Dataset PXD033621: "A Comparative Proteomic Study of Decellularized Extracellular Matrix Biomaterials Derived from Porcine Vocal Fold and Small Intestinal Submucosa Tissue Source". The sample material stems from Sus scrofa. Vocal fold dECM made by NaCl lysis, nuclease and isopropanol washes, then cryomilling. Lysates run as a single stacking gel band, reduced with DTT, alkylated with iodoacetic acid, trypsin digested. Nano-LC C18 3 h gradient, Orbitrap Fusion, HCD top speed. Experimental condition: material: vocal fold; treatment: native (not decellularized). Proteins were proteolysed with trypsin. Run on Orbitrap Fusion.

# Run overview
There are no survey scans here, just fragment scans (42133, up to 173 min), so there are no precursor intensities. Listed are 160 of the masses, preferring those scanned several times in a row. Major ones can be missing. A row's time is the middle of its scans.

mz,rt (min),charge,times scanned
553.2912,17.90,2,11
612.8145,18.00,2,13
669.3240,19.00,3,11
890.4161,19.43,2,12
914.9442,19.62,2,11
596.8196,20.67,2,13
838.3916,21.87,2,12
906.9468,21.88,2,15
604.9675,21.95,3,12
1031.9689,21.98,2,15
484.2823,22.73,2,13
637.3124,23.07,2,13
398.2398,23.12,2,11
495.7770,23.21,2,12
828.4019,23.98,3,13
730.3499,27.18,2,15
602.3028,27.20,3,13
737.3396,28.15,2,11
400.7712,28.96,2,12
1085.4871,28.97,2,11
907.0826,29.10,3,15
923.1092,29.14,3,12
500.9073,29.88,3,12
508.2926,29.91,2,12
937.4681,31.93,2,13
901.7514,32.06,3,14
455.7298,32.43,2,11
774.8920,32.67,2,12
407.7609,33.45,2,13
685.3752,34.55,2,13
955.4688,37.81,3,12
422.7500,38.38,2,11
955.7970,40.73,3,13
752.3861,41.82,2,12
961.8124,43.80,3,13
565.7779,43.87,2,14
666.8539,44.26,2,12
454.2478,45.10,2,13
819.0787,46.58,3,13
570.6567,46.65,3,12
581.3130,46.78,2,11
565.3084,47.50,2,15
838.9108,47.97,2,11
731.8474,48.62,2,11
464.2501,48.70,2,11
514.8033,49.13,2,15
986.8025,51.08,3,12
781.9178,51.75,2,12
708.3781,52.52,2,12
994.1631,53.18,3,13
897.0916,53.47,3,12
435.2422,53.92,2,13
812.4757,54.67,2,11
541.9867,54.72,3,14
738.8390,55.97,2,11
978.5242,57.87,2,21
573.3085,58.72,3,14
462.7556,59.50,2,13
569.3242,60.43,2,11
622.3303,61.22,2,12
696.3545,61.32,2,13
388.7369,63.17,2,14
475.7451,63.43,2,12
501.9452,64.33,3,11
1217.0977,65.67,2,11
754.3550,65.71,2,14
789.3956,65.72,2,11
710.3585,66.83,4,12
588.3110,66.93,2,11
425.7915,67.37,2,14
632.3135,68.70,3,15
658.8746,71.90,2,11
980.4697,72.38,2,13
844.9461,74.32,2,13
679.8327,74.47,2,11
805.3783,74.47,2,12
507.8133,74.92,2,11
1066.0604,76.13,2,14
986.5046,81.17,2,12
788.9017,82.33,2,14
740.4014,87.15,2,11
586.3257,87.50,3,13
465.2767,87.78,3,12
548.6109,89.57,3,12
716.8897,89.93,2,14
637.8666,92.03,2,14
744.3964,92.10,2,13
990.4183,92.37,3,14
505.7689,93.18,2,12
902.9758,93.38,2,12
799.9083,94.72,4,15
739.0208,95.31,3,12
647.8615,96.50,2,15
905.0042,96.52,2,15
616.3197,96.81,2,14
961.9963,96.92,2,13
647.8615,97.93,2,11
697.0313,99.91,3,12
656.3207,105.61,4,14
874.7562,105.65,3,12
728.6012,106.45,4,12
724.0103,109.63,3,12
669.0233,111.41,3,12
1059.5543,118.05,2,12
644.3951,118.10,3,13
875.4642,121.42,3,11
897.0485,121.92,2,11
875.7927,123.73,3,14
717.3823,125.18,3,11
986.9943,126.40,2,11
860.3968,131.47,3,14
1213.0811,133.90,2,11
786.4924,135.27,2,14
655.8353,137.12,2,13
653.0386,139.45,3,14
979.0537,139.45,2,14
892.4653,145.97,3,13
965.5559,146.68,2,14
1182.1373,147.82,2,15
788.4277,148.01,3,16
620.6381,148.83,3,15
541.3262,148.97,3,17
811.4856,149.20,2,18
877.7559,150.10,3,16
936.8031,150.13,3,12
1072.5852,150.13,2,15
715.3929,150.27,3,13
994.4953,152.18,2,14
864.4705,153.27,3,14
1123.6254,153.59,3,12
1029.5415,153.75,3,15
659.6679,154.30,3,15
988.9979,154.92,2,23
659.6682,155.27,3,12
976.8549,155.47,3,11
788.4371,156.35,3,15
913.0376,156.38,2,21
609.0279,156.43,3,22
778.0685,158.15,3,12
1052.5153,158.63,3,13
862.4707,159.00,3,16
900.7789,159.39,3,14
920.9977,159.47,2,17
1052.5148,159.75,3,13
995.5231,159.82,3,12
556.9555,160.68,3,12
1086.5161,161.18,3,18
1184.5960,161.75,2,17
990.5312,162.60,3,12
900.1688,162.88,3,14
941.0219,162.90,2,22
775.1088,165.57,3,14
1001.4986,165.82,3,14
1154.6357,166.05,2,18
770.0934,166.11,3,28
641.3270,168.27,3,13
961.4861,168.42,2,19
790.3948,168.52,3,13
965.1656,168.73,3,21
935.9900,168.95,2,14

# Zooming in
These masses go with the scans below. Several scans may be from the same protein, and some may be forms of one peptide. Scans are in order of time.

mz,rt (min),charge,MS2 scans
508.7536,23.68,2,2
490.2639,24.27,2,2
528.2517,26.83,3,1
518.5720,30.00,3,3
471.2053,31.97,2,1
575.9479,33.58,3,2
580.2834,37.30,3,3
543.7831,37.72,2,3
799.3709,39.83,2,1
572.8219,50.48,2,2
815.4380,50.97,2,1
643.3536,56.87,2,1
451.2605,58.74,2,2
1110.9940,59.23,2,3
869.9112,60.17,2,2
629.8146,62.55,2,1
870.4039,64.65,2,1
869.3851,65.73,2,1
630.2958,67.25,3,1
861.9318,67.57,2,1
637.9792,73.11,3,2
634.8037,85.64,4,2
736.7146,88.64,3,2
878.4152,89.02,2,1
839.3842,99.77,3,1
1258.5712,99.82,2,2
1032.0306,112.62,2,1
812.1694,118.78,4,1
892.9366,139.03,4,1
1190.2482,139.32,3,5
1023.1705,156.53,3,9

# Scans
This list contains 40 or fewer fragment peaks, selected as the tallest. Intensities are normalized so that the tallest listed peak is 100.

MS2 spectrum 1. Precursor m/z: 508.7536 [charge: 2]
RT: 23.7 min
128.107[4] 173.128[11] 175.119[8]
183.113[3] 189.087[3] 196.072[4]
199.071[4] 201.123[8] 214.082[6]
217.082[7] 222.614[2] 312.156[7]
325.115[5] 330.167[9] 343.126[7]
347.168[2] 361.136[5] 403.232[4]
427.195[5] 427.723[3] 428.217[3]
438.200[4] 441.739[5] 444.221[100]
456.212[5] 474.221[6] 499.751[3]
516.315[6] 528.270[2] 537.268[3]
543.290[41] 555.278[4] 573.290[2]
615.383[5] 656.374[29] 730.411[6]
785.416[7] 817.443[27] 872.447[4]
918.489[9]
Labelled peaks: {"175.12": "y1", "347.17": "y3", "444.22": "y4", "543.29": "y5", "656.37": "y6", "785.42": "y7", "872.45": "y8", "361.14": "b4", "474.22": "b5", "573.29": "b6", "427.20": "y4-NH3", "427.72": "y8-H2O(2+)", "428.22": "y8-NH3(2+)", "214.08": "b3-H2O", "343.13": "b4-H2O", "456.21": "b5-H2O", "555.28": "b6-H2O", "499.75": "precursor-H2O(2+)", "189.09": "int(SE-CO)", "199.07": "int(SE-H2O)", "217.08": "int(SE)", "312.16": "int(SEL-H2O)", "330.17": "int(SEL)"}
Possible identities:
1. GSSELVPGDR	0.99
Protein: Titin (A0A480SN35)

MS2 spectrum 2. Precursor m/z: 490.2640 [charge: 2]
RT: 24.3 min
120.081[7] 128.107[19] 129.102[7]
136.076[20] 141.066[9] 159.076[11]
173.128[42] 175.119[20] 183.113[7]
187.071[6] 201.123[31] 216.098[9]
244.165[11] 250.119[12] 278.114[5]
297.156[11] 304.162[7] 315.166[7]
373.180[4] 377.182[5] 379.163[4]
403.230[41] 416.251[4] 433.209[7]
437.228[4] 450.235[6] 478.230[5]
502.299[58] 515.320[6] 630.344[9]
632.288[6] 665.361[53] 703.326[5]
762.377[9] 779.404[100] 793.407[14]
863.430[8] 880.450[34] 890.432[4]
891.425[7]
Labelled peaks: {"175.12": "y1", "304.16": "y2", "403.23": "y3", "502.30": "y4", "665.36": "y5", "779.40": "y6", "880.45": "y7", "201.12": "b2", "315.17": "b3", "478.23": "b4", "762.38": "y6-NH3", "863.43": "y7-NH3", "183.11": "b2-H2O", "297.16": "b3-H2O", "173.13": "a2", "450.24": "a4", "216.10": "int(TN)", "250.12": "int(NY-CO)", "278.11": "int(NY)", "377.18": "int(NYV)", "379.16": "int(TNY)", "136.08": "imm Y"}
Possible identities:
1. VTNYVVER	0.99
Protein: Titin (A0A480SN35)

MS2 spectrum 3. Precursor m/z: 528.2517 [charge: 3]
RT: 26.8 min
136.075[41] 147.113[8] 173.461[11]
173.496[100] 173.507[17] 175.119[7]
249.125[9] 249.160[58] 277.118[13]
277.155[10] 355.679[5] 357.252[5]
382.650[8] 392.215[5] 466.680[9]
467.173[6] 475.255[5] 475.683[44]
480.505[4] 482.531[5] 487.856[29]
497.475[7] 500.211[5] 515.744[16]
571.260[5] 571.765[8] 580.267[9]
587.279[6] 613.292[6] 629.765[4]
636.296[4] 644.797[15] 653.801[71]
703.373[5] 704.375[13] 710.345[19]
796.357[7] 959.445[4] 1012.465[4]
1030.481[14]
Labelled peaks: {"147.11": "y1", "392.22": "y4", "959.45": "y8", "1030.48": "y9", "515.74": "y9(2+)", "580.27": "y10(2+)", "653.80": "y11(2+)", "710.35": "y12(2+)", "277.16": "b2", "1012.47": "y9-H2O", "571.26": "y10-H2O(2+)", "644.80": "y11-H2O(2+)", "249.16": "a2", "249.13": "int(FE-CO)", "277.12": "int(FE)", "136.08": "imm Y"}
Possible identities:
1. YIFEAEDK(+58.01)HTSGK	0.40
Protein: Titin (A0A480SN35), if the peptide is right

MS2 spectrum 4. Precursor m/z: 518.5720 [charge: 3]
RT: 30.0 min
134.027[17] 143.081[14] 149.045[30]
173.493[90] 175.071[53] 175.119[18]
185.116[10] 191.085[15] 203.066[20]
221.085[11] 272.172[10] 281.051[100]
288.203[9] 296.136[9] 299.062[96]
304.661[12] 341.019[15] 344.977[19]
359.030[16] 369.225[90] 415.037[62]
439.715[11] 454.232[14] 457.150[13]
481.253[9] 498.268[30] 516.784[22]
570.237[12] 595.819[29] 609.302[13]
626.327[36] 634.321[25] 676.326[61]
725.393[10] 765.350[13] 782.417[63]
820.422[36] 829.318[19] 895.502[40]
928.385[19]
Labelled peaks: {"175.12": "y1", "272.17": "y2", "369.23": "y3", "185.12": "y3(2+)", "498.27": "y4", "626.33": "y5", "725.39": "y6", "782.42": "y7", "895.50": "y8", "516.78": "y9(2+)", "595.82": "y11(2+)", "676.33": "y12(2+)", "203.07": "b2", "829.32": "b8", "928.39": "b9", "609.30": "y5-NH3", "304.66": "y5-H2O(2+)", "175.07": "a2", "296.14": "int(SAH)", "454.23": "int(VQEP)", "457.15": "int(C(+58.01)SAH)"}
Possible identities:
1. DSC(+58.01)SAHLGVQEPPR	0.99
Protein: Titin (A0A480SN35)

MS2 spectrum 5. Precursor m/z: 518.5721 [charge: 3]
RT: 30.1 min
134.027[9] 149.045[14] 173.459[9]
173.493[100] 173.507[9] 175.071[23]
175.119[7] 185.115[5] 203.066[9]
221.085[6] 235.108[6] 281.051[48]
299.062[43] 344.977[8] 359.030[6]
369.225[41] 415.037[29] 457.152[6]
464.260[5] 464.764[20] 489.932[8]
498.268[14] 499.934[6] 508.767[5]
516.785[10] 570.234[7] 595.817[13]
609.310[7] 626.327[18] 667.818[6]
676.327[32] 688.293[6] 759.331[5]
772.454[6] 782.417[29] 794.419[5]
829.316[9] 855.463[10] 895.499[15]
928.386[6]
The same precursor as scan 4 and at about the same time. Shared peaks include scan 4's y3(2+), y4, y5, y7, y8, y9(2+), y11(2+) and y12(2+).
Labelled peaks: {"175.12": "y1", "369.23": "y3", "185.12": "y3(2+)", "498.27": "y4", "626.33": "y5", "782.42": "y7", "895.50": "y8", "516.79": "y9(2+)", "595.82": "y11(2+)", "676.33": "y12(2+)", "203.07": "b2", "829.32": "b8", "928.39": "b9", "667.82": "y12-NH3(2+)", "175.07": "a2", "457.15": "int(C(+58.01)SAH)"}
Possible identities:
1. DSC(+58.01)SAHLGVQEPPR	0.99
Protein: Titin (A0A480SN35)

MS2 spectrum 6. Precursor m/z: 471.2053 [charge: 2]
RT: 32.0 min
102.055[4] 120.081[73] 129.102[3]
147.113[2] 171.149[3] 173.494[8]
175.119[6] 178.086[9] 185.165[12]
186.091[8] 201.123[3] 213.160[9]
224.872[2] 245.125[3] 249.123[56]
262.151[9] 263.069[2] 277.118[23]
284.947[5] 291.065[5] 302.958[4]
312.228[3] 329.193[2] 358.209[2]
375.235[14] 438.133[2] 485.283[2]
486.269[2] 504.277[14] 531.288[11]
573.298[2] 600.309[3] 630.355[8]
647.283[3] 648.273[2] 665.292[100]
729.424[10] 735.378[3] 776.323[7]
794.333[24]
Labelled peaks: {"175.12": "y1", "262.15": "y2", "375.24": "y3", "504.28": "y4", "665.29": "y5", "794.33": "y6", "277.12": "b2", "438.13": "b3", "245.13": "y2-NH3", "358.21": "y3-NH3", "486.27": "y4-H2O", "647.28": "y5-H2O", "776.32": "y6-H2O", "249.12": "a2", "201.12": "int(IS)", "263.07": "int(EC(+58.01)-CO)", "291.07": "int(EC(+58.01))", "102.06": "imm E", "120.08": "imm F"}
Possible identities:
1. FEC(+58.01)EISR	0.99
Protein: Titin (A0A480SN35)

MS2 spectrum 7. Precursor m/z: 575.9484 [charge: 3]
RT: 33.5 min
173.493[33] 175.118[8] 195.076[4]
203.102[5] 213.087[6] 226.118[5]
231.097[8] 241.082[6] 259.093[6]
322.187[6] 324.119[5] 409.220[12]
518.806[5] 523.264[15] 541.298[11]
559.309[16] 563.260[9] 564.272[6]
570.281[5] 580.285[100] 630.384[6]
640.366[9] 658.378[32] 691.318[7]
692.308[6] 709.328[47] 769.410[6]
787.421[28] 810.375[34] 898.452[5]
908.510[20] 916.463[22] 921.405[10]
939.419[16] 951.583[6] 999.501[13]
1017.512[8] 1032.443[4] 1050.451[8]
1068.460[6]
Labelled peaks: {"175.12": "y1", "322.19": "y2", "409.22": "y3", "523.26": "y4", "580.29": "y5", "709.33": "y6", "810.38": "y7", "939.42": "y8", "1068.46": "y9", "559.31": "b5", "658.38": "b6", "787.42": "b7", "916.46": "b8", "1017.51": "b9", "563.26": "y5-NH3", "691.32": "y6-H2O", "692.31": "y6-NH3", "921.41": "y8-H2O", "1050.45": "y9-H2O", "541.30": "b5-H2O", "640.37": "b6-H2O", "769.41": "b7-H2O", "898.45": "b8-H2O", "999.50": "b9-H2O", "630.38": "a6", "203.10": "int(ET-CO)", "213.09": "int(ET-H2O)", "231.10": "int(ET)", "241.08": "int(EE-H2O)", "259.09": "int(EE)"}
Possible identities:
1. KLSETVEETEGNSFR	0.99
Protein: Titin (A0A480SN35)

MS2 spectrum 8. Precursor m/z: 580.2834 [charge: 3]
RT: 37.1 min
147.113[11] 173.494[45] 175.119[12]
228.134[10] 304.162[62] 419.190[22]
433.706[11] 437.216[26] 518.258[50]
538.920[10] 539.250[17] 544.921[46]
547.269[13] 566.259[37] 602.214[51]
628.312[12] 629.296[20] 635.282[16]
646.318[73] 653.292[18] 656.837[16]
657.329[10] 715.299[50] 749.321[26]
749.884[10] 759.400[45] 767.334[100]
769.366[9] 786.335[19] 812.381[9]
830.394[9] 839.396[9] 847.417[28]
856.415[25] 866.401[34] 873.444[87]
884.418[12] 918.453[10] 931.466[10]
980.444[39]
Labelled peaks: {"175.12": "y1", "304.16": "y2", "419.19": "y3", "518.26": "y4", "646.32": "y5", "759.40": "y6", "873.44": "y7", "437.22": "b4", "566.26": "b5", "653.29": "b6", "767.33": "b7", "866.40": "b8", "433.71": "b8(2+)", "980.44": "b9", "547.27": "b10(2+)", "628.31": "y5-H2O", "629.30": "y5-NH3", "856.42": "y7-NH3", "635.28": "b6-H2O", "749.32": "b7-H2O", "228.13": "int(NL)"}
Possible identities:
1. HGEIESNVNLQVDER	0.99
Protein: Titin (A0A480SN35)

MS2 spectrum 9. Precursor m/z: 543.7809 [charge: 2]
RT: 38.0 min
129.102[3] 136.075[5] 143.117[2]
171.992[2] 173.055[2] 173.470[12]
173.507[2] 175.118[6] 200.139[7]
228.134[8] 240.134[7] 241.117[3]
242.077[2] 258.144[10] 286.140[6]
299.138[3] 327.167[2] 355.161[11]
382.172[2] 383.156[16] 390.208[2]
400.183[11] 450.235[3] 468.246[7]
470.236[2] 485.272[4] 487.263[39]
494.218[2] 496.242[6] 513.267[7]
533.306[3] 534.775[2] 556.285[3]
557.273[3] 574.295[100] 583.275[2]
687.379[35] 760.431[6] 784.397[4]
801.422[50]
Labelled peaks: {"175.12": "y1", "390.21": "y3", "487.26": "y4", "574.30": "y5", "687.38": "y6", "801.42": "y7", "173.06": "b2", "286.14": "b3", "400.18": "b4", "513.27": "b5", "470.24": "y4-NH3", "556.29": "y5-H2O", "557.27": "y5-NH3", "382.17": "b4-H2O", "383.16": "b4-NH3", "496.24": "b5-NH3", "583.28": "b6-NH3", "258.14": "a3", "485.27": "a5", "534.78": "precursor-H2O(2+)", "200.14": "int(IN-CO)", "228.13": "int(IN)"}
Possible identities:
1. N(+0.98)GINISPSQR	0.95
Protein: Titin (A0A480SN35)

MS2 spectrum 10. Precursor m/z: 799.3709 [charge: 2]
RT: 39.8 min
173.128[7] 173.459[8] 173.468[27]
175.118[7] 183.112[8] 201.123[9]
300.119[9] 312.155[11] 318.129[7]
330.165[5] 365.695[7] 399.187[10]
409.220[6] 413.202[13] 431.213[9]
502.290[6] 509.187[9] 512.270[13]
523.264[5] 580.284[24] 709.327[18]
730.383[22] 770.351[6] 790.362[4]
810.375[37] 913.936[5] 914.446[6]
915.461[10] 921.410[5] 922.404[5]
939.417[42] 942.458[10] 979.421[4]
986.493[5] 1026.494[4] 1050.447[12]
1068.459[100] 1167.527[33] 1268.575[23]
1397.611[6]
Compared with scan 7, the neutral mass is about 128.10 Da lighter. Recurring here: scan 7's y1, y3, y4, y5, y6, y7, y8 and y9. Moved by the same mass: scan 7's b5 to 431.21 (b4 here).
Labelled peaks: {"175.12": "y1", "409.22": "y3", "523.26": "y4", "580.28": "y5", "709.33": "y6", "810.38": "y7", "939.42": "y8", "1068.46": "y9", "1167.53": "y10", "1268.58": "y11", "1397.61": "y12", "201.12": "b2", "330.17": "b3", "431.21": "b4", "921.41": "y8-H2O", "1050.45": "y9-H2O", "183.11": "b2-H2O", "312.16": "b3-H2O", "413.20": "b4-H2O", "512.27": "b5-H2O", "770.35": "b7-H2O", "173.13": "a2", "790.36": "precursor-H2O(2+)", "300.12": "int(SET-H2O)", "318.13": "int(SET)"}
Possible identities:
1. LSETVEETEGNSFR	0.99
Protein: Titin (A0A480SN35)

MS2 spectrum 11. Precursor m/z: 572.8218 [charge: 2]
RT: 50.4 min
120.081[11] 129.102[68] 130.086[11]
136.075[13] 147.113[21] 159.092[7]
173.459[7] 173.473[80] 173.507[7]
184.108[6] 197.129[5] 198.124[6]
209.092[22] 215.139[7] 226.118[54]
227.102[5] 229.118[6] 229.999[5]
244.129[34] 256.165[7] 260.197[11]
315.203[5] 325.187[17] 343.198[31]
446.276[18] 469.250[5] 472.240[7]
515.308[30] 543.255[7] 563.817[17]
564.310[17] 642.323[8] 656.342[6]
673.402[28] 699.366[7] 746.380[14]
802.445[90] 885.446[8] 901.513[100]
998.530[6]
Labelled peaks: {"147.11": "y1", "260.20": "y2", "446.28": "y3", "673.40": "y5", "802.45": "y6", "901.51": "y7", "515.31": "y8(2+)", "244.13": "b2", "343.20": "b3", "472.24": "b4", "699.37": "b6", "885.45": "b7", "998.53": "b8", "129.10": "y1-H2O", "130.09": "y1-NH3", "226.12": "b2-H2O", "227.10": "b2-NH3", "325.19": "b3-H2O", "315.20": "a3", "563.82": "precursor-H2O(2+)", "564.31": "precursor-NH3(2+)", "229.12": "int(VE)", "543.26": "int(EVQW)", "159.09": "imm W"}
Possible identities:
1. DKVEVQWLK	0.99
Protein: Titin (A0A480SN35)

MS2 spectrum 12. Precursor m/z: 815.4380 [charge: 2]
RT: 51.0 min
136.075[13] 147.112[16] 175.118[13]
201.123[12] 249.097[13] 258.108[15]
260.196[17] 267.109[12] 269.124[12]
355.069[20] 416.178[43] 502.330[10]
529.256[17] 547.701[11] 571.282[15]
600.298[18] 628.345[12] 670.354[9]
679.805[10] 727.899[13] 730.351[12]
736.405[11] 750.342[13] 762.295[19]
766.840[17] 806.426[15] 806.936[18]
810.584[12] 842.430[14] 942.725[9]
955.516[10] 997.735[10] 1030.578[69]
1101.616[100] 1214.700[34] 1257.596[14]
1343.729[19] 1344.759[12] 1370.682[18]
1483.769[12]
Labelled peaks: {"147.11": "y1", "260.20": "y2", "1030.58": "y9", "1101.62": "y10", "1214.70": "y11", "736.41": "y13(2+)", "416.18": "b4", "529.26": "b5", "600.30": "b6", "1257.60": "b12", "1370.68": "b13", "1483.77": "b14", "269.12": "b3-H2O", "806.43": "precursor-H2O(2+)", "258.11": "int(QE)"}
Possible identities:
1. GTQEIAGDDKIELIK	0.99
Protein: Titin (A0A480SN35)

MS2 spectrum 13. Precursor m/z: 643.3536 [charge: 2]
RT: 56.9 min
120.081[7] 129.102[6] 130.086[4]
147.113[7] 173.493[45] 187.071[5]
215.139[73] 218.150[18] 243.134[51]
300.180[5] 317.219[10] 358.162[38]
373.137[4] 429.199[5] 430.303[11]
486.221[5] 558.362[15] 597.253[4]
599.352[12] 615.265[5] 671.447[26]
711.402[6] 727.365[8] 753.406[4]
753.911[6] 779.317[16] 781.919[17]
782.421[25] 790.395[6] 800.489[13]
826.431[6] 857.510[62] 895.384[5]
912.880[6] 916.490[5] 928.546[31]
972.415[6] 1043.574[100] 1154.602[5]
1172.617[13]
Labelled peaks: {"147.11": "y1", "218.15": "y2", "317.22": "y3", "430.30": "y4", "558.36": "y5", "671.45": "y6", "800.49": "y7", "857.51": "y8", "928.55": "y9", "1043.57": "y10", "1172.62": "y11", "243.13": "b2", "358.16": "b3", "429.20": "b4", "486.22": "b5", "615.27": "b6", "129.10": "y1-H2O", "130.09": "y1-NH3", "1154.60": "y11-H2O", "597.25": "b6-H2O", "215.14": "a2", "187.07": "int(DA)", "373.14": "int(EDAG)"}
Possible identities:
1. LEDAGEIQLVAK	0.99
Protein: Titin (A0A480SN35)

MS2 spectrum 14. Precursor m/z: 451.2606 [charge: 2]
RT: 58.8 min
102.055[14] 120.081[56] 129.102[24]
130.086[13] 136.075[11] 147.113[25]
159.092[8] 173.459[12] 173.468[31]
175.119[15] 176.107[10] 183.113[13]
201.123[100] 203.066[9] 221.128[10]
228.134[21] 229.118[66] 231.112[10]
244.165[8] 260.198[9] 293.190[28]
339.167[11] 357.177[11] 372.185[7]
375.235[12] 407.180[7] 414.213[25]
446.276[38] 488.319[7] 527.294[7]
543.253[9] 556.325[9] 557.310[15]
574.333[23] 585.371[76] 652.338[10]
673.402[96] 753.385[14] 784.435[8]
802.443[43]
Relative to scan 11, this peptide measures about 243.12 Da lighter. Recurring here: scan 11's y1, y2, y3, y5 and y6. Moved by the same mass: that scan's b4 to 229.12 (b2 here).
Labelled peaks: {"147.11": "y1", "260.20": "y2", "446.28": "y3", "574.33": "y4", "673.40": "y5", "802.44": "y6", "229.12": "b2", "129.10": "y1-H2O", "130.09": "y1-NH3", "556.33": "y4-H2O", "557.31": "y4-NH3", "784.44": "y6-H2O", "201.12": "a2", "228.13": "int(VQ)", "339.17": "int(EVQ-H2O)", "357.18": "int(EVQ)", "414.21": "int(VQW)", "527.29": "int(VQWL)", "543.25": "int(EVQW)", "102.06": "imm E", "159.09": "imm W"}
Possible identities:
1. VEVQWLK	0.99
Protein: Titin (A0A480SN35)

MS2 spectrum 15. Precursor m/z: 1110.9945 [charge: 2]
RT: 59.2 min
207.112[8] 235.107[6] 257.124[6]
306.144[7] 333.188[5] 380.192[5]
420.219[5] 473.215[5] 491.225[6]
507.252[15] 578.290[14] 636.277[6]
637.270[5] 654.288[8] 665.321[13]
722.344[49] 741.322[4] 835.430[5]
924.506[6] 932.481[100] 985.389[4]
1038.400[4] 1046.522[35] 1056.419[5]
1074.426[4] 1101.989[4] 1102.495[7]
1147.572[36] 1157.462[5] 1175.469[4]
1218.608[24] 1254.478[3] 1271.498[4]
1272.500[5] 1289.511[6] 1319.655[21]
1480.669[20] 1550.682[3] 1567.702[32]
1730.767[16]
Labelled peaks: {"333.19": "y3", "420.22": "y4", "507.25": "y5", "578.29": "y6", "665.32": "y7", "722.34": "y8", "835.43": "y9", "932.48": "y10", "1046.52": "y11", "1147.57": "y12", "1218.61": "y13", "1319.66": "y14", "1480.67": "y15", "1567.70": "y16", "1730.77": "y17", "235.11": "b2", "306.14": "b3", "491.23": "b5", "654.29": "b6", "741.32": "b7", "1074.43": "b10", "1175.47": "b11", "1289.51": "b12", "1550.68": "y16-NH3", "473.22": "b5-H2O", "636.28": "b6-H2O", "1056.42": "b10-H2O", "1157.46": "b11-H2O", "1271.50": "b12-H2O", "207.11": "a2", "1101.99": "precursor-H2O(2+)", "257.12": "int(AGQ)", "1102.50": "precursor-H2O(2+)+i", "1272.50": "b12-H2O+i"}
Possible identities:
1. SFAGQYSC(+58.01)TATNPIGSASSSAR	0.99
Protein: Titin (A0A480SN35)

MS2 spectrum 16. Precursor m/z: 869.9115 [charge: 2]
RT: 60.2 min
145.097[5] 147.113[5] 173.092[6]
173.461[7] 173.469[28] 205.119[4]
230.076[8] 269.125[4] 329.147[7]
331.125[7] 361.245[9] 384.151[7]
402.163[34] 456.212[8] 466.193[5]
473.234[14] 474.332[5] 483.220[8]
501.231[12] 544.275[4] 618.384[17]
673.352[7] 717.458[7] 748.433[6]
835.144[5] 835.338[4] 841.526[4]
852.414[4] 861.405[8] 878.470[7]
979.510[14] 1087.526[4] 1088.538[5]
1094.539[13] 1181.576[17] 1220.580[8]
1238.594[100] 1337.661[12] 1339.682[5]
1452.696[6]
Labelled peaks: {"147.11": "y1", "361.25": "y3", "474.33": "y4", "618.38": "y6", "717.46": "y7", "878.47": "y8", "979.51": "y9", "1094.54": "y10", "1181.58": "y11", "1238.59": "y12", "1337.66": "y13", "1452.70": "y14", "173.09": "b2", "402.16": "b4", "501.23": "b5", "1220.58": "y12-H2O", "269.13": "b3-H2O", "384.15": "b4-H2O", "483.22": "b5-H2O", "145.10": "a2", "473.23": "a5", "861.41": "precursor-NH3(2+)", "230.08": "int(ND)", "329.15": "int(NDV)", "331.13": "int(TND)"}
Possible identities:
1. ATNDVGSDTC(+58.01)VGSITLK	0.99
Protein: Titin (A0A480SN35)

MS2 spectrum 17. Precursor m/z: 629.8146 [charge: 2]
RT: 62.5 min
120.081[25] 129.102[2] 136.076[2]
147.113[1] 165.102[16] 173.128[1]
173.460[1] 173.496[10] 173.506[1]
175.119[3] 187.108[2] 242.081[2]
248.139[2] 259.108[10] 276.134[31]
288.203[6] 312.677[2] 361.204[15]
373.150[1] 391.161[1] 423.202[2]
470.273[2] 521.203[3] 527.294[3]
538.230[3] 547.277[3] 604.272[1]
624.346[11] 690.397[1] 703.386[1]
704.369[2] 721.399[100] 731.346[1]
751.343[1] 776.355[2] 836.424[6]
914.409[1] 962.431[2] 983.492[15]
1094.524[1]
Labelled peaks: {"175.12": "y1", "470.27": "y4", "527.29": "y5", "624.35": "y6", "312.68": "y6(2+)", "721.40": "y7", "361.20": "y7(2+)", "836.42": "y8", "983.49": "y9", "276.13": "b2", "423.20": "b3", "538.23": "b4", "703.39": "y7-H2O", "704.37": "y7-NH3", "1094.52": "y10-NH3", "547.28": "y10-H2O(2+)", "259.11": "b2-NH3", "521.20": "b4-NH3", "248.14": "a2", "391.16": "int(QFD)", "120.08": "imm F"}
Possible identities:
1. FQFDPPGPPTR	0.99
Protein: Titin (A0A480SN35)

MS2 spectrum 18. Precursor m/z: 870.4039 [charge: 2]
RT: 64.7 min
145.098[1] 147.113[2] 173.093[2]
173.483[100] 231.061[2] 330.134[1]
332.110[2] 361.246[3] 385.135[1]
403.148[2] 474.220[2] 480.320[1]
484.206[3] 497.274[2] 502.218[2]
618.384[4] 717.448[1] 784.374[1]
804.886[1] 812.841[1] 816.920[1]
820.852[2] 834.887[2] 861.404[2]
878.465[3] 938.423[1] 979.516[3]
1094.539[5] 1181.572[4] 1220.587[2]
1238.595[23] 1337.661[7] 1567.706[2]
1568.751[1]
Compared with scan 16, this peptide measures about 0.98 Da heavier. Recurring here: that scan's y6, y7, y8, y9, y10, y11, y12 and y13. Shifted by that mass: scan 16's b4 to 403.15, b5 to 502.22.
Labelled peaks: {"147.11": "y1", "361.25": "y3", "618.38": "y6", "717.45": "y7", "878.47": "y8", "979.52": "y9", "1094.54": "y10", "1181.57": "y11", "1238.60": "y12", "1337.66": "y13", "1567.71": "y15", "784.37": "y15(2+)", "834.89": "y16(2+)", "173.09": "b2", "403.15": "b4", "502.22": "b5", "1220.59": "y12-H2O", "385.14": "b4-H2O", "484.21": "b5-H2O", "145.10": "a2", "474.22": "a5", "861.40": "precursor-H2O(2+)", "332.11": "int(TN(+0.98)D)"}
Possible identities:
1. ATN(+0.98)DVGSDTC(+58.01)VGSITLK	0.98
Protein: Titin (A0A480SN35)

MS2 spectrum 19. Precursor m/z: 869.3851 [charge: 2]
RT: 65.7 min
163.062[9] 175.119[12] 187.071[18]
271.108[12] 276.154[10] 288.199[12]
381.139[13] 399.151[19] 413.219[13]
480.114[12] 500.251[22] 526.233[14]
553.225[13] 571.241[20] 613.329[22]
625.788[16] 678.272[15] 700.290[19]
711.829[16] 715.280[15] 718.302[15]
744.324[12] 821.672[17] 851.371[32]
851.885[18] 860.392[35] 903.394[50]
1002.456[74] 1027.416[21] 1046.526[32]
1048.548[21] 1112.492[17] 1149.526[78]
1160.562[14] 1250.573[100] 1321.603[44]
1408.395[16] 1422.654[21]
Labelled peaks: {"276.15": "y2", "413.22": "y3", "500.25": "y4", "613.33": "y5", "903.39": "y7", "1002.46": "y8", "1149.53": "y9", "1250.57": "y10", "625.79": "y10(2+)", "1321.60": "y11", "1422.65": "y12", "711.83": "y12(2+)", "187.07": "b2", "399.15": "b4-H2O", "571.24": "b6-H2O", "718.30": "b7-H2O", "860.39": "precursor-H2O(2+)"}
Possible identities:
1. EGETATFVC(+58.01)ELSHEK	0.99
Protein: Titin (A0A480SN35)

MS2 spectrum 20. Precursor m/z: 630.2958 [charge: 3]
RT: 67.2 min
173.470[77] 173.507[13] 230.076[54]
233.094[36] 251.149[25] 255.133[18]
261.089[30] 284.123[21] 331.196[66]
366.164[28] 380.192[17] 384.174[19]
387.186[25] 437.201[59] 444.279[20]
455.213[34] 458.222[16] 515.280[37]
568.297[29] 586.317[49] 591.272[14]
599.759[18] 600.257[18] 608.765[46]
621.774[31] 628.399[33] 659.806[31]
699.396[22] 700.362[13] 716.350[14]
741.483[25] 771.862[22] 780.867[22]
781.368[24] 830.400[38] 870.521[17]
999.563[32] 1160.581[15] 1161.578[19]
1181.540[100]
Labelled peaks: {"1181.54": "y10", "591.27": "y10(2+)", "659.81": "y11(2+)", "716.35": "y12(2+)", "780.87": "y13(2+)", "830.40": "y14(2+)", "230.08": "b2", "771.86": "y13-H2O(2+)", "380.19": "int(EIH)", "781.37": "y13(2+)+i"}
Possible identities:
1. NN(+0.98)VEIHPTANC(+58.01)EITFK	0.60
2. N(+0.98)NVEIHPTANC(+58.01)EITFK	0.25
Protein: Titin (A0A480SN35)

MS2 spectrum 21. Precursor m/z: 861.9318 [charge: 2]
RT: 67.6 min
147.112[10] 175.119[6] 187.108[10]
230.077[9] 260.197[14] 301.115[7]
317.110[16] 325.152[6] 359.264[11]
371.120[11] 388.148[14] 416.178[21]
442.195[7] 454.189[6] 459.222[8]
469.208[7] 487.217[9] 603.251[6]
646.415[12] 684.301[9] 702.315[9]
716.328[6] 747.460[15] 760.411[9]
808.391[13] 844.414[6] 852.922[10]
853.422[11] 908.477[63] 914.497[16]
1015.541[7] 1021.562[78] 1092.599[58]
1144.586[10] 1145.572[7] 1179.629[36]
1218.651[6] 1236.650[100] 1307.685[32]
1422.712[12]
Labelled peaks: {"147.11": "y1", "260.20": "y2", "359.26": "y3", "646.42": "y6", "747.46": "y7", "908.48": "y8", "1021.56": "y9", "1092.60": "y10", "1179.63": "y11", "1236.65": "y12", "1307.69": "y13", "1422.71": "y14", "187.11": "b2", "416.18": "b4", "487.22": "b5", "1218.65": "y12-H2O", "469.21": "b5-H2O", "684.30": "b8-H2O", "459.22": "a5", "852.92": "precursor-H2O(2+)", "853.42": "precursor-NH3(2+)", "230.08": "int(ND)", "301.12": "int(NDA)", "317.11": "int(SND)", "388.15": "int(SNDA)"}
Possible identities:
1. VSNDAGSALC(+58.01)TSSIVIK	0.99
Protein: Titin (A0A480SN35)

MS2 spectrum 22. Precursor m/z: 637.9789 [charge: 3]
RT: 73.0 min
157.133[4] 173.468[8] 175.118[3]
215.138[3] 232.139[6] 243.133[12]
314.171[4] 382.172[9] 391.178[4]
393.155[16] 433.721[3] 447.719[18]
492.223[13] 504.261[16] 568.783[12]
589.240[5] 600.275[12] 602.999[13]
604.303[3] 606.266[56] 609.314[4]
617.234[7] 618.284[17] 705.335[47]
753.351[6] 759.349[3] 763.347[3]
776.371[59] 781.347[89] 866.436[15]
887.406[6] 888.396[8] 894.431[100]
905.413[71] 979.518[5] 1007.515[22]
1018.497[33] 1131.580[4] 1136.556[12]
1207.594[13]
Labelled peaks: {"175.12": "y1", "232.14": "y2", "393.16": "y3", "492.22": "y4", "606.27": "y5", "705.34": "y6", "776.37": "y7", "905.41": "y8", "1018.50": "y9", "1131.58": "y10", "618.28": "b6", "781.35": "b7", "391.18": "b7(2+)", "894.43": "b8", "447.72": "b8(2+)", "1007.52": "b9", "504.26": "b9(2+)", "1136.56": "b10", "568.78": "b10(2+)", "1207.59": "b11", "604.30": "b11(2+)", "589.24": "y5-NH3", "759.35": "y7-NH3", "887.41": "y8-H2O", "888.40": "y8-NH3", "600.28": "b6-H2O", "382.17": "b7-H2O(2+)", "753.35": "a7", "866.44": "a8", "979.52": "a9", "215.14": "int(IE-CO)", "243.13": "int(IE)", "314.17": "int(IEA)"}
Possible identities:
1. RSDTGTYIIEAVNVC(+58.01)GR	0.99
Protein: Titin (A0A480SN35)

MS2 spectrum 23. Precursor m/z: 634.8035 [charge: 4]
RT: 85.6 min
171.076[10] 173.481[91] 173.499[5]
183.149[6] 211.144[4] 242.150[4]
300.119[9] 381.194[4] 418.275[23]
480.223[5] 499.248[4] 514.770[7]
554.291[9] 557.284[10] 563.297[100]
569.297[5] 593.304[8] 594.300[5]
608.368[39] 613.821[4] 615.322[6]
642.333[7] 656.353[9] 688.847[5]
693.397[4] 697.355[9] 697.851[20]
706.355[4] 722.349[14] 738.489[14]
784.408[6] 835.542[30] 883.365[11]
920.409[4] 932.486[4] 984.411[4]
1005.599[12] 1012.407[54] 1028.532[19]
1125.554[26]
Labelled peaks: {"557.28": "y4", "656.35": "y5", "784.41": "y6", "1028.53": "y8", "514.77": "y8(2+)", "563.30": "y9(2+)", "613.82": "y10(2+)", "642.33": "y11(2+)", "706.36": "y12(2+)", "480.22": "b5", "593.30": "b6", "722.35": "b7", "883.37": "b8", "1012.41": "b9", "554.29": "y9-H2O(2+)", "697.36": "y12-H2O(2+)", "697.85": "y12-NH3(2+)", "984.41": "a9", "242.15": "int(LQ)"}
Possible identities:
1. GADVHLEC(+58.01)ELQGTPPFQVSWHK	0.99
Protein: Titin (A0A480SN35)

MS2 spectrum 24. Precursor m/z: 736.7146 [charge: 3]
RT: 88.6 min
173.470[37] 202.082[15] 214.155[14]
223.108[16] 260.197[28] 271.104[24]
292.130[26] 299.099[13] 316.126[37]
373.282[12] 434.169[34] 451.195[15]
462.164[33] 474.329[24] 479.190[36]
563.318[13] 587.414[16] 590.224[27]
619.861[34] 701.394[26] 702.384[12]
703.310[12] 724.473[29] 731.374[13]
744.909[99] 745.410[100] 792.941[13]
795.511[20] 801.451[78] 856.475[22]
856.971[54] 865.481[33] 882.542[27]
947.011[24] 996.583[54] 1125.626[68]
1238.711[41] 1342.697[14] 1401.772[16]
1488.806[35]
Labelled peaks: {"260.20": "y2", "373.28": "y3", "474.33": "y4", "587.41": "y5", "724.47": "y6", "795.51": "y7", "882.54": "y8", "996.58": "y9", "1125.63": "y10", "563.32": "y10(2+)", "1238.71": "y11", "619.86": "y11(2+)", "1401.77": "y12", "701.39": "y12(2+)", "1488.81": "y13", "744.91": "y13(2+)", "801.45": "y14(2+)", "865.48": "y15(2+)", "947.01": "y16(2+)", "202.08": "b3", "316.13": "b4", "479.19": "b5", "792.94": "y14-NH3(2+)", "856.48": "y15-H2O(2+)", "856.97": "y15-NH3(2+)", "299.10": "b4-NH3", "462.16": "b5-NH3", "590.22": "b6-NH3", "703.31": "b7-NH3", "451.20": "a5", "292.13": "int(YQ)", "745.41": "y13(2+)+i"}
Possible identities:
1. SGGNYQISYLENSAHLTILK	0.99
Protein: Titin (A0A480SN35)

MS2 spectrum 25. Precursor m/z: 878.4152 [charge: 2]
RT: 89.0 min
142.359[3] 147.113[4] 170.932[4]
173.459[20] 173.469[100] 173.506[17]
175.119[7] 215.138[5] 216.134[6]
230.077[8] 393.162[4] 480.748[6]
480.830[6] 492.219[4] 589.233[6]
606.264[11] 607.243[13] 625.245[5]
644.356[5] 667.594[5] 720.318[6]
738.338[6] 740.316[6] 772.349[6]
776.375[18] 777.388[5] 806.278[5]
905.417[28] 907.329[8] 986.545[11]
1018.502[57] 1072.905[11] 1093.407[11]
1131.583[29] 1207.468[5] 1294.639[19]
Against scan 22, the neutral mass is about 156.10 Da lighter. Recurring here: that scan's y1, y3, y4, y5, y7, y8, y9 and y10. Moved by the same mass: that scan's b7 to 625.25 (b6 here), b8 to 738.34 (b7 here).
Labelled peaks: {"175.12": "y1", "393.16": "y3", "492.22": "y4", "606.26": "y5", "776.38": "y7", "905.42": "y8", "1018.50": "y9", "1131.58": "y10", "1294.64": "y11", "777.39": "y14(2+)", "625.25": "b6", "738.34": "b7", "589.23": "y5-NH3", "607.24": "b6-H2O", "720.32": "b7-H2O"}
Possible identities:
1. SDTGTYIIEAVNVC(+58.01)GR	0.99
Protein: Titin (A0A480SN35)

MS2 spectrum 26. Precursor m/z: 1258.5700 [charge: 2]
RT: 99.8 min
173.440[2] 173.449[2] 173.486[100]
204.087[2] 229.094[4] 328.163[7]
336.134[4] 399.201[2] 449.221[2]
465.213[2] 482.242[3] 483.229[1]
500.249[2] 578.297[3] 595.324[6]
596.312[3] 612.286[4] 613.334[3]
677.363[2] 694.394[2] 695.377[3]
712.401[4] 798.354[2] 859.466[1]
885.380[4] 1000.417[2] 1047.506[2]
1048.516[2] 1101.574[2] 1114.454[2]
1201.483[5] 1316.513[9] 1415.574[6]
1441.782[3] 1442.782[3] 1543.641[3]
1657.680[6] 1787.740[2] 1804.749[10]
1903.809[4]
Labelled peaks: {"336.13": "y2", "449.22": "y3", "612.29": "y4", "798.35": "y6", "885.38": "y7", "1000.42": "y8", "1114.45": "y9", "1201.48": "y10", "1316.51": "y11", "1415.57": "y12", "1543.64": "y13", "1657.68": "y14", "1804.75": "y15", "1903.81": "y16", "229.09": "b2", "328.16": "b3", "399.20": "b4", "500.25": "b5", "613.33": "b6", "712.40": "b7", "859.47": "b8", "1101.57": "b10", "1787.74": "y15-NH3", "482.24": "b5-H2O", "595.32": "b6-H2O", "596.31": "b6-NH3", "694.39": "b7-H2O", "695.38": "b7-NH3"}
Possible identities:
1. NNVATLVFNQVDSNDSGEYIC(+58.01)R	0.99
Protein: Titin (A0A480SN35)

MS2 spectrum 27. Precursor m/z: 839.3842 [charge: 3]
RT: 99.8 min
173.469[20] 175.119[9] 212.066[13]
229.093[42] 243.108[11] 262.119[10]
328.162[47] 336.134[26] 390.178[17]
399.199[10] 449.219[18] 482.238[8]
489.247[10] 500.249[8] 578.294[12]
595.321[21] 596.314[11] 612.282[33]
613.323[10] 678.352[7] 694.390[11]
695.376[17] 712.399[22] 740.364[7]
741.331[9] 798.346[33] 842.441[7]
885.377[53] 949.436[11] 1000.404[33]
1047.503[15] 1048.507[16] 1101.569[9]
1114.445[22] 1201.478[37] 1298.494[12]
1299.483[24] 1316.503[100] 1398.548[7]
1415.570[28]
Same neutral mass as scan 26, in a different charge state and at about the same time. Shared peaks include scan 26's y4, y6, y7, y8, y9, y10, y11 and y12.
Labelled peaks: {"175.12": "y1", "336.13": "y2", "449.22": "y3", "612.28": "y4", "798.35": "y6", "885.38": "y7", "1000.40": "y8", "1114.45": "y9", "1201.48": "y10", "1316.50": "y11", "1415.57": "y12", "229.09": "b2", "328.16": "b3", "399.20": "b4", "500.25": "b5", "712.40": "b7", "1101.57": "b10", "1298.49": "y11-H2O", "1299.48": "y11-NH3", "1398.55": "y12-NH3", "212.07": "b2-NH3", "482.24": "b5-H2O", "595.32": "b6-H2O", "694.39": "b7-H2O", "695.38": "b7-NH3", "842.44": "b8-NH3", "243.11": "int(NQ)", "262.12": "int(FN)", "390.18": "int(FNQ)", "489.25": "int(VFNQ)"}
Possible identities:
1. NNVATLVFNQVDSNDSGEYIC(+58.01)R	0.99
Protein: Titin (A0A480SN35)

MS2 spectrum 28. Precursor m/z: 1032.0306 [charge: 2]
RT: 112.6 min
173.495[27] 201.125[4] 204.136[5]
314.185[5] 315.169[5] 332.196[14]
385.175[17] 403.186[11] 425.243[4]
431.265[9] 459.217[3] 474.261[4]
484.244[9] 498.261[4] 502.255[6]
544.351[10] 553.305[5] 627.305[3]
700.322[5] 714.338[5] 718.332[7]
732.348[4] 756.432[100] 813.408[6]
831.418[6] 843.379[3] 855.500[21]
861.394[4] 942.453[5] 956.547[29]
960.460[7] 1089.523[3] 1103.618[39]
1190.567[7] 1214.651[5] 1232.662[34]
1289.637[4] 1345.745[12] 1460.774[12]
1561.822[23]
Labelled peaks: {"204.14": "y2", "332.20": "y3", "431.27": "y4", "544.35": "y5", "756.43": "y7", "855.50": "y8", "956.55": "y9", "1103.62": "y10", "1232.66": "y11", "1345.75": "y12", "1460.77": "y13", "1561.82": "y14", "201.13": "b2", "403.19": "b4", "502.26": "b5", "718.33": "b7", "831.42": "b8", "960.46": "b9", "314.19": "y3-H2O", "315.17": "y3-NH3", "1214.65": "y11-H2O", "385.18": "b4-H2O", "484.24": "b5-H2O", "700.32": "b7-H2O", "813.41": "b8-H2O", "942.45": "b9-H2O", "1089.52": "b10-H2O", "1190.57": "b11-H2O", "1289.64": "b12-H2O", "474.26": "a5", "425.24": "int(VPDL)", "553.31": "int(PDLVQ)"}
Possible identities:
1. VTDSVTDLEFTVPDLVQGK	0.99
Protein: Titin (A0A480SN35)

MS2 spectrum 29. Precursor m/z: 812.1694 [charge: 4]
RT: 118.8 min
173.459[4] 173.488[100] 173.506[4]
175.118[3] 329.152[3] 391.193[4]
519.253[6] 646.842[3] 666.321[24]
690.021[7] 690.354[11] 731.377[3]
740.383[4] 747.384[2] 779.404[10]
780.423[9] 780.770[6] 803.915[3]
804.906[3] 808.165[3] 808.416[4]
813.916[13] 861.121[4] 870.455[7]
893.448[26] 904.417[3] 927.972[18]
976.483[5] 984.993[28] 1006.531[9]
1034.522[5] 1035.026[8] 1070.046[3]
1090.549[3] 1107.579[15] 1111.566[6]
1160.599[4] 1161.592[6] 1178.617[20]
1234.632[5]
Labelled peaks: {"175.12": "y1", "391.19": "y3", "519.25": "y4", "666.32": "y5", "779.40": "y6", "893.45": "y7", "1006.53": "y8", "1107.58": "y9", "1178.62": "y10", "740.38": "b14(2+)", "813.92": "b15(2+)", "870.46": "b16(2+)", "927.97": "b17(2+)", "984.99": "b18(2+)", "1034.52": "b19(2+)", "690.02": "b19(3+)", "1070.05": "b20(2+)", "747.38": "b21(3+)", "1090.55": "y9-NH3", "1160.60": "y10-H2O", "1161.59": "y10-NH3", "731.38": "b14-H2O(2+)", "804.91": "b15-H2O(2+)", "976.48": "b18-NH3(2+)", "1111.57": "b21-H2O(2+)", "690.35": "b19(3+)+i", "1035.03": "b19(2+)+i"}
Possible identities:
1. DGRPLKDGPNIQTSFLDNVATLNIFQTDR	0.99
Protein: Titin (A0A480SN35)

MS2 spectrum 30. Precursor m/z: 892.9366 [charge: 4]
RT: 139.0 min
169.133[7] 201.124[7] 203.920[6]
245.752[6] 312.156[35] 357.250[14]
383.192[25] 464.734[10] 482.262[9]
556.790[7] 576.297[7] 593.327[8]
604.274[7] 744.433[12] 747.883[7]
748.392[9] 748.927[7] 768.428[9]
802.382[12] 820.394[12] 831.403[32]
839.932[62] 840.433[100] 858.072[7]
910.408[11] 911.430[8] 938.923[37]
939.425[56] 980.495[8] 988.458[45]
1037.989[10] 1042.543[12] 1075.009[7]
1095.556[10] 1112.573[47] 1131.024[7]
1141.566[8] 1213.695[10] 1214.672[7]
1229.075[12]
Labelled peaks: {"357.25": "y3", "744.43": "y7", "1141.57": "y10", "802.38": "y14(2+)", "910.41": "y16(2+)", "938.92": "y17(2+)", "988.46": "y18(2+)", "1037.99": "y19(2+)", "1131.02": "y21(2+)", "1229.08": "y23(2+)", "831.40": "b7", "1112.57": "b10", "482.26": "y9-NH3(2+)", "911.43": "b8-NH3", "1095.56": "b10-NH3", "312.16": "int(PVD)", "383.19": "int(APVD)", "593.33": "int(PLAPVD)", "604.27": "int(PPFFD)", "939.43": "y17(2+)+i"}
Possible identities:
1. NPPFFDIPLAPVDAVVGESADFEC(+58.01)HVTGTQPIK	0.90
Protein: Titin (A0A480SN35)

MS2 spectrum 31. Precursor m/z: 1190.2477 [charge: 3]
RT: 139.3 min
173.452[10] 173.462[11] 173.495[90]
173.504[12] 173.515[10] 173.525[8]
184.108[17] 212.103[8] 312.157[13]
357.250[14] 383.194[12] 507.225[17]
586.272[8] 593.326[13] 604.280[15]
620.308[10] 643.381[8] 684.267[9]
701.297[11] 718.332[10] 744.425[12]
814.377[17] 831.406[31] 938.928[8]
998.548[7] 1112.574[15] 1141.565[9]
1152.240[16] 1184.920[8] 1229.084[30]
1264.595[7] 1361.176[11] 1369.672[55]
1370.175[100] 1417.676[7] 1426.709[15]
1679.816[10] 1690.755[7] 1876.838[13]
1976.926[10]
Same neutral mass as scan 30, in a different charge state and at about the same time. Recurring here: scan 30's b7, b10, y3, y7, y10, y17(2+) and y23(2+).
Labelled peaks: {"357.25": "y3", "643.38": "y6", "744.43": "y7", "1141.57": "y10", "1417.68": "y12", "1690.76": "y15", "1876.84": "y17", "938.93": "y17(2+)", "1229.08": "y23(2+)", "1264.60": "y24(2+)", "1369.67": "y26(2+)", "1152.24": "y32(3+)", "212.10": "b2", "718.33": "b6", "831.41": "b7", "1112.57": "b10", "1361.18": "y26-NH3(2+)", "586.27": "b5-NH3", "701.30": "b6-NH3", "814.38": "b7-NH3", "184.11": "a2", "312.16": "int(PVD)", "383.19": "int(APVD)", "507.23": "int(PFFD)", "593.33": "int(PLAPVD)", "604.28": "int(PPFFD)", "620.31": "int(PFFDI)", "1370.18": "y26(2+)+i"}
Possible identities:
1. NPPFFDIPLAPVDAVVGESADFEC(+58.01)HVTGTQPIK	0.90
Protein: Titin (A0A480SN35)

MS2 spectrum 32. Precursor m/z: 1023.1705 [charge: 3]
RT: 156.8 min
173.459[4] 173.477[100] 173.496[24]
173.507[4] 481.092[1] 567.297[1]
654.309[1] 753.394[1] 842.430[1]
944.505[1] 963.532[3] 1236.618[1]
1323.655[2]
Labelled peaks: {"567.30": "y4", "753.39": "y6", "963.53": "y8", "1236.62": "y11", "1323.66": "y12", "842.43": "b8", "654.31": "b6-H2O"}
Possible identities:
1. DVQETVGLPVVFEC(+58.01)AVSGSEPISVSWFK	0.60
Protein: Titin (A0A480SN35), if the peptide is right

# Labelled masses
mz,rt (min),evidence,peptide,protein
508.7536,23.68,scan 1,GSSELVPGDR,Titin (A0A480SN35)
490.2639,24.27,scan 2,VTNYVVER,Titin (A0A480SN35)
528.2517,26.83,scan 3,YIFEAEDK(+58.01)HTSGK (only a guess),"Titin (A0A480SN35), if the peptide is right"
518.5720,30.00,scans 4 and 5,DSC(+58.01)SAHLGVQEPPR,Titin (A0A480SN35)
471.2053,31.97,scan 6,FEC(+58.01)EISR,Titin (A0A480SN35)
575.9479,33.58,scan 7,KLSETVEETEGNSFR,Titin (A0A480SN35)
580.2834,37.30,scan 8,HGEIESNVNLQVDER,Titin (A0A480SN35)
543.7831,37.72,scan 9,N(+0.98)GINISPSQR,Titin (A0A480SN35)
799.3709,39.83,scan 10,LSETVEETEGNSFR,Titin (A0A480SN35)
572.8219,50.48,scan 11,DKVEVQWLK,Titin (A0A480SN35)
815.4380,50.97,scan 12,GTQEIAGDDKIELIK,Titin (A0A480SN35)
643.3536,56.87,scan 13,LEDAGEIQLVAK,Titin (A0A480SN35)
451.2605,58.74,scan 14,VEVQWLK,Titin (A0A480SN35)
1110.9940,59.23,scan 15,SFAGQYSC(+58.01)TATNPIGSASSSAR,Titin (A0A480SN35)
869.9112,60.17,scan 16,ATNDVGSDTC(+58.01)VGSITLK,Titin (A0A480SN35)
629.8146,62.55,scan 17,FQFDPPGPPTR,Titin (A0A480SN35)
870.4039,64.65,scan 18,ATN(+0.98)DVGSDTC(+58.01)VGSITLK,Titin (A0A480SN35)
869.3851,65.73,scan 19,EGETATFVC(+58.01)ELSHEK,Titin (A0A480SN35)
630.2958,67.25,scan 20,NN(+0.98)VEIHPTANC(+58.01)EITFK (site uncertain),Titin (A0A480SN35)
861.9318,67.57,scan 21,VSNDAGSALC(+58.01)TSSIVIK,Titin (A0A480SN35)
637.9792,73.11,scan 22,RSDTGTYIIEAVNVC(+58.01)GR,Titin (A0A480SN35)
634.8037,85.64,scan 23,GADVHLEC(+58.01)ELQGTPPFQVSWHK,Titin (A0A480SN35)
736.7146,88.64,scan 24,SGGNYQISYLENSAHLTILK,Titin (A0A480SN35)
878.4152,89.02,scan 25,SDTGTYIIEAVNVC(+58.01)GR,Titin (A0A480SN35)
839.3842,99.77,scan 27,NNVATLVFNQVDSNDSGEYIC(+58.01)R,Titin (A0A480SN35)
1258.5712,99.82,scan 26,NNVATLVFNQVDSNDSGEYIC(+58.01)R,Titin (A0A480SN35)
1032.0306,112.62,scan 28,VTDSVTDLEFTVPDLVQGK,Titin (A0A480SN35)
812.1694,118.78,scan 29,DGRPLKDGPNIQTSFLDNVATLNIFQTDR,Titin (A0A480SN35)
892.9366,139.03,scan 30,NPPFFDIPLAPVDAVVGESADFEC(+58.01)HVTGTQPIK,Titin (A0A480SN35)
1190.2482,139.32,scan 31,NPPFFDIPLAPVDAVVGESADFEC(+58.01)HVTGTQPIK,Titin (A0A480SN35)
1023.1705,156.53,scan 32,DVQETVGLPVVFEC(+58.01)AVSGSEPISVSWFK (uncertain),"Titin (A0A480SN35), if the peptide is right"

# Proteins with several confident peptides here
- Scans 1, 2, 4, 5, 6, 7, 8, 9, 10, 11, 12, 13, 14, 15, 16, 17, 18, 19, 20, 21, 22, 23, 24, 25, 26, 27, 28, 29, 30 and 31: 26 peptides of Titin (A0A480SN35). These scans cover residues 2760-2773, 2880-2901, 2940-2956, 3278-3287, 3371-3380, 3480-3501, 3560-3610, 3618-3650, 3662-3681, 3721-3735, 3753-3768, 3791-3807, 4000-4014, 6362-6376, 6650-6664, 7034-7045, 7168-7174, 7713-7721, 8312-8330, 8530-8546, 8590-8597 and 8653-8663 of its 28113 residues. Scans 3 and 32 may belong here too.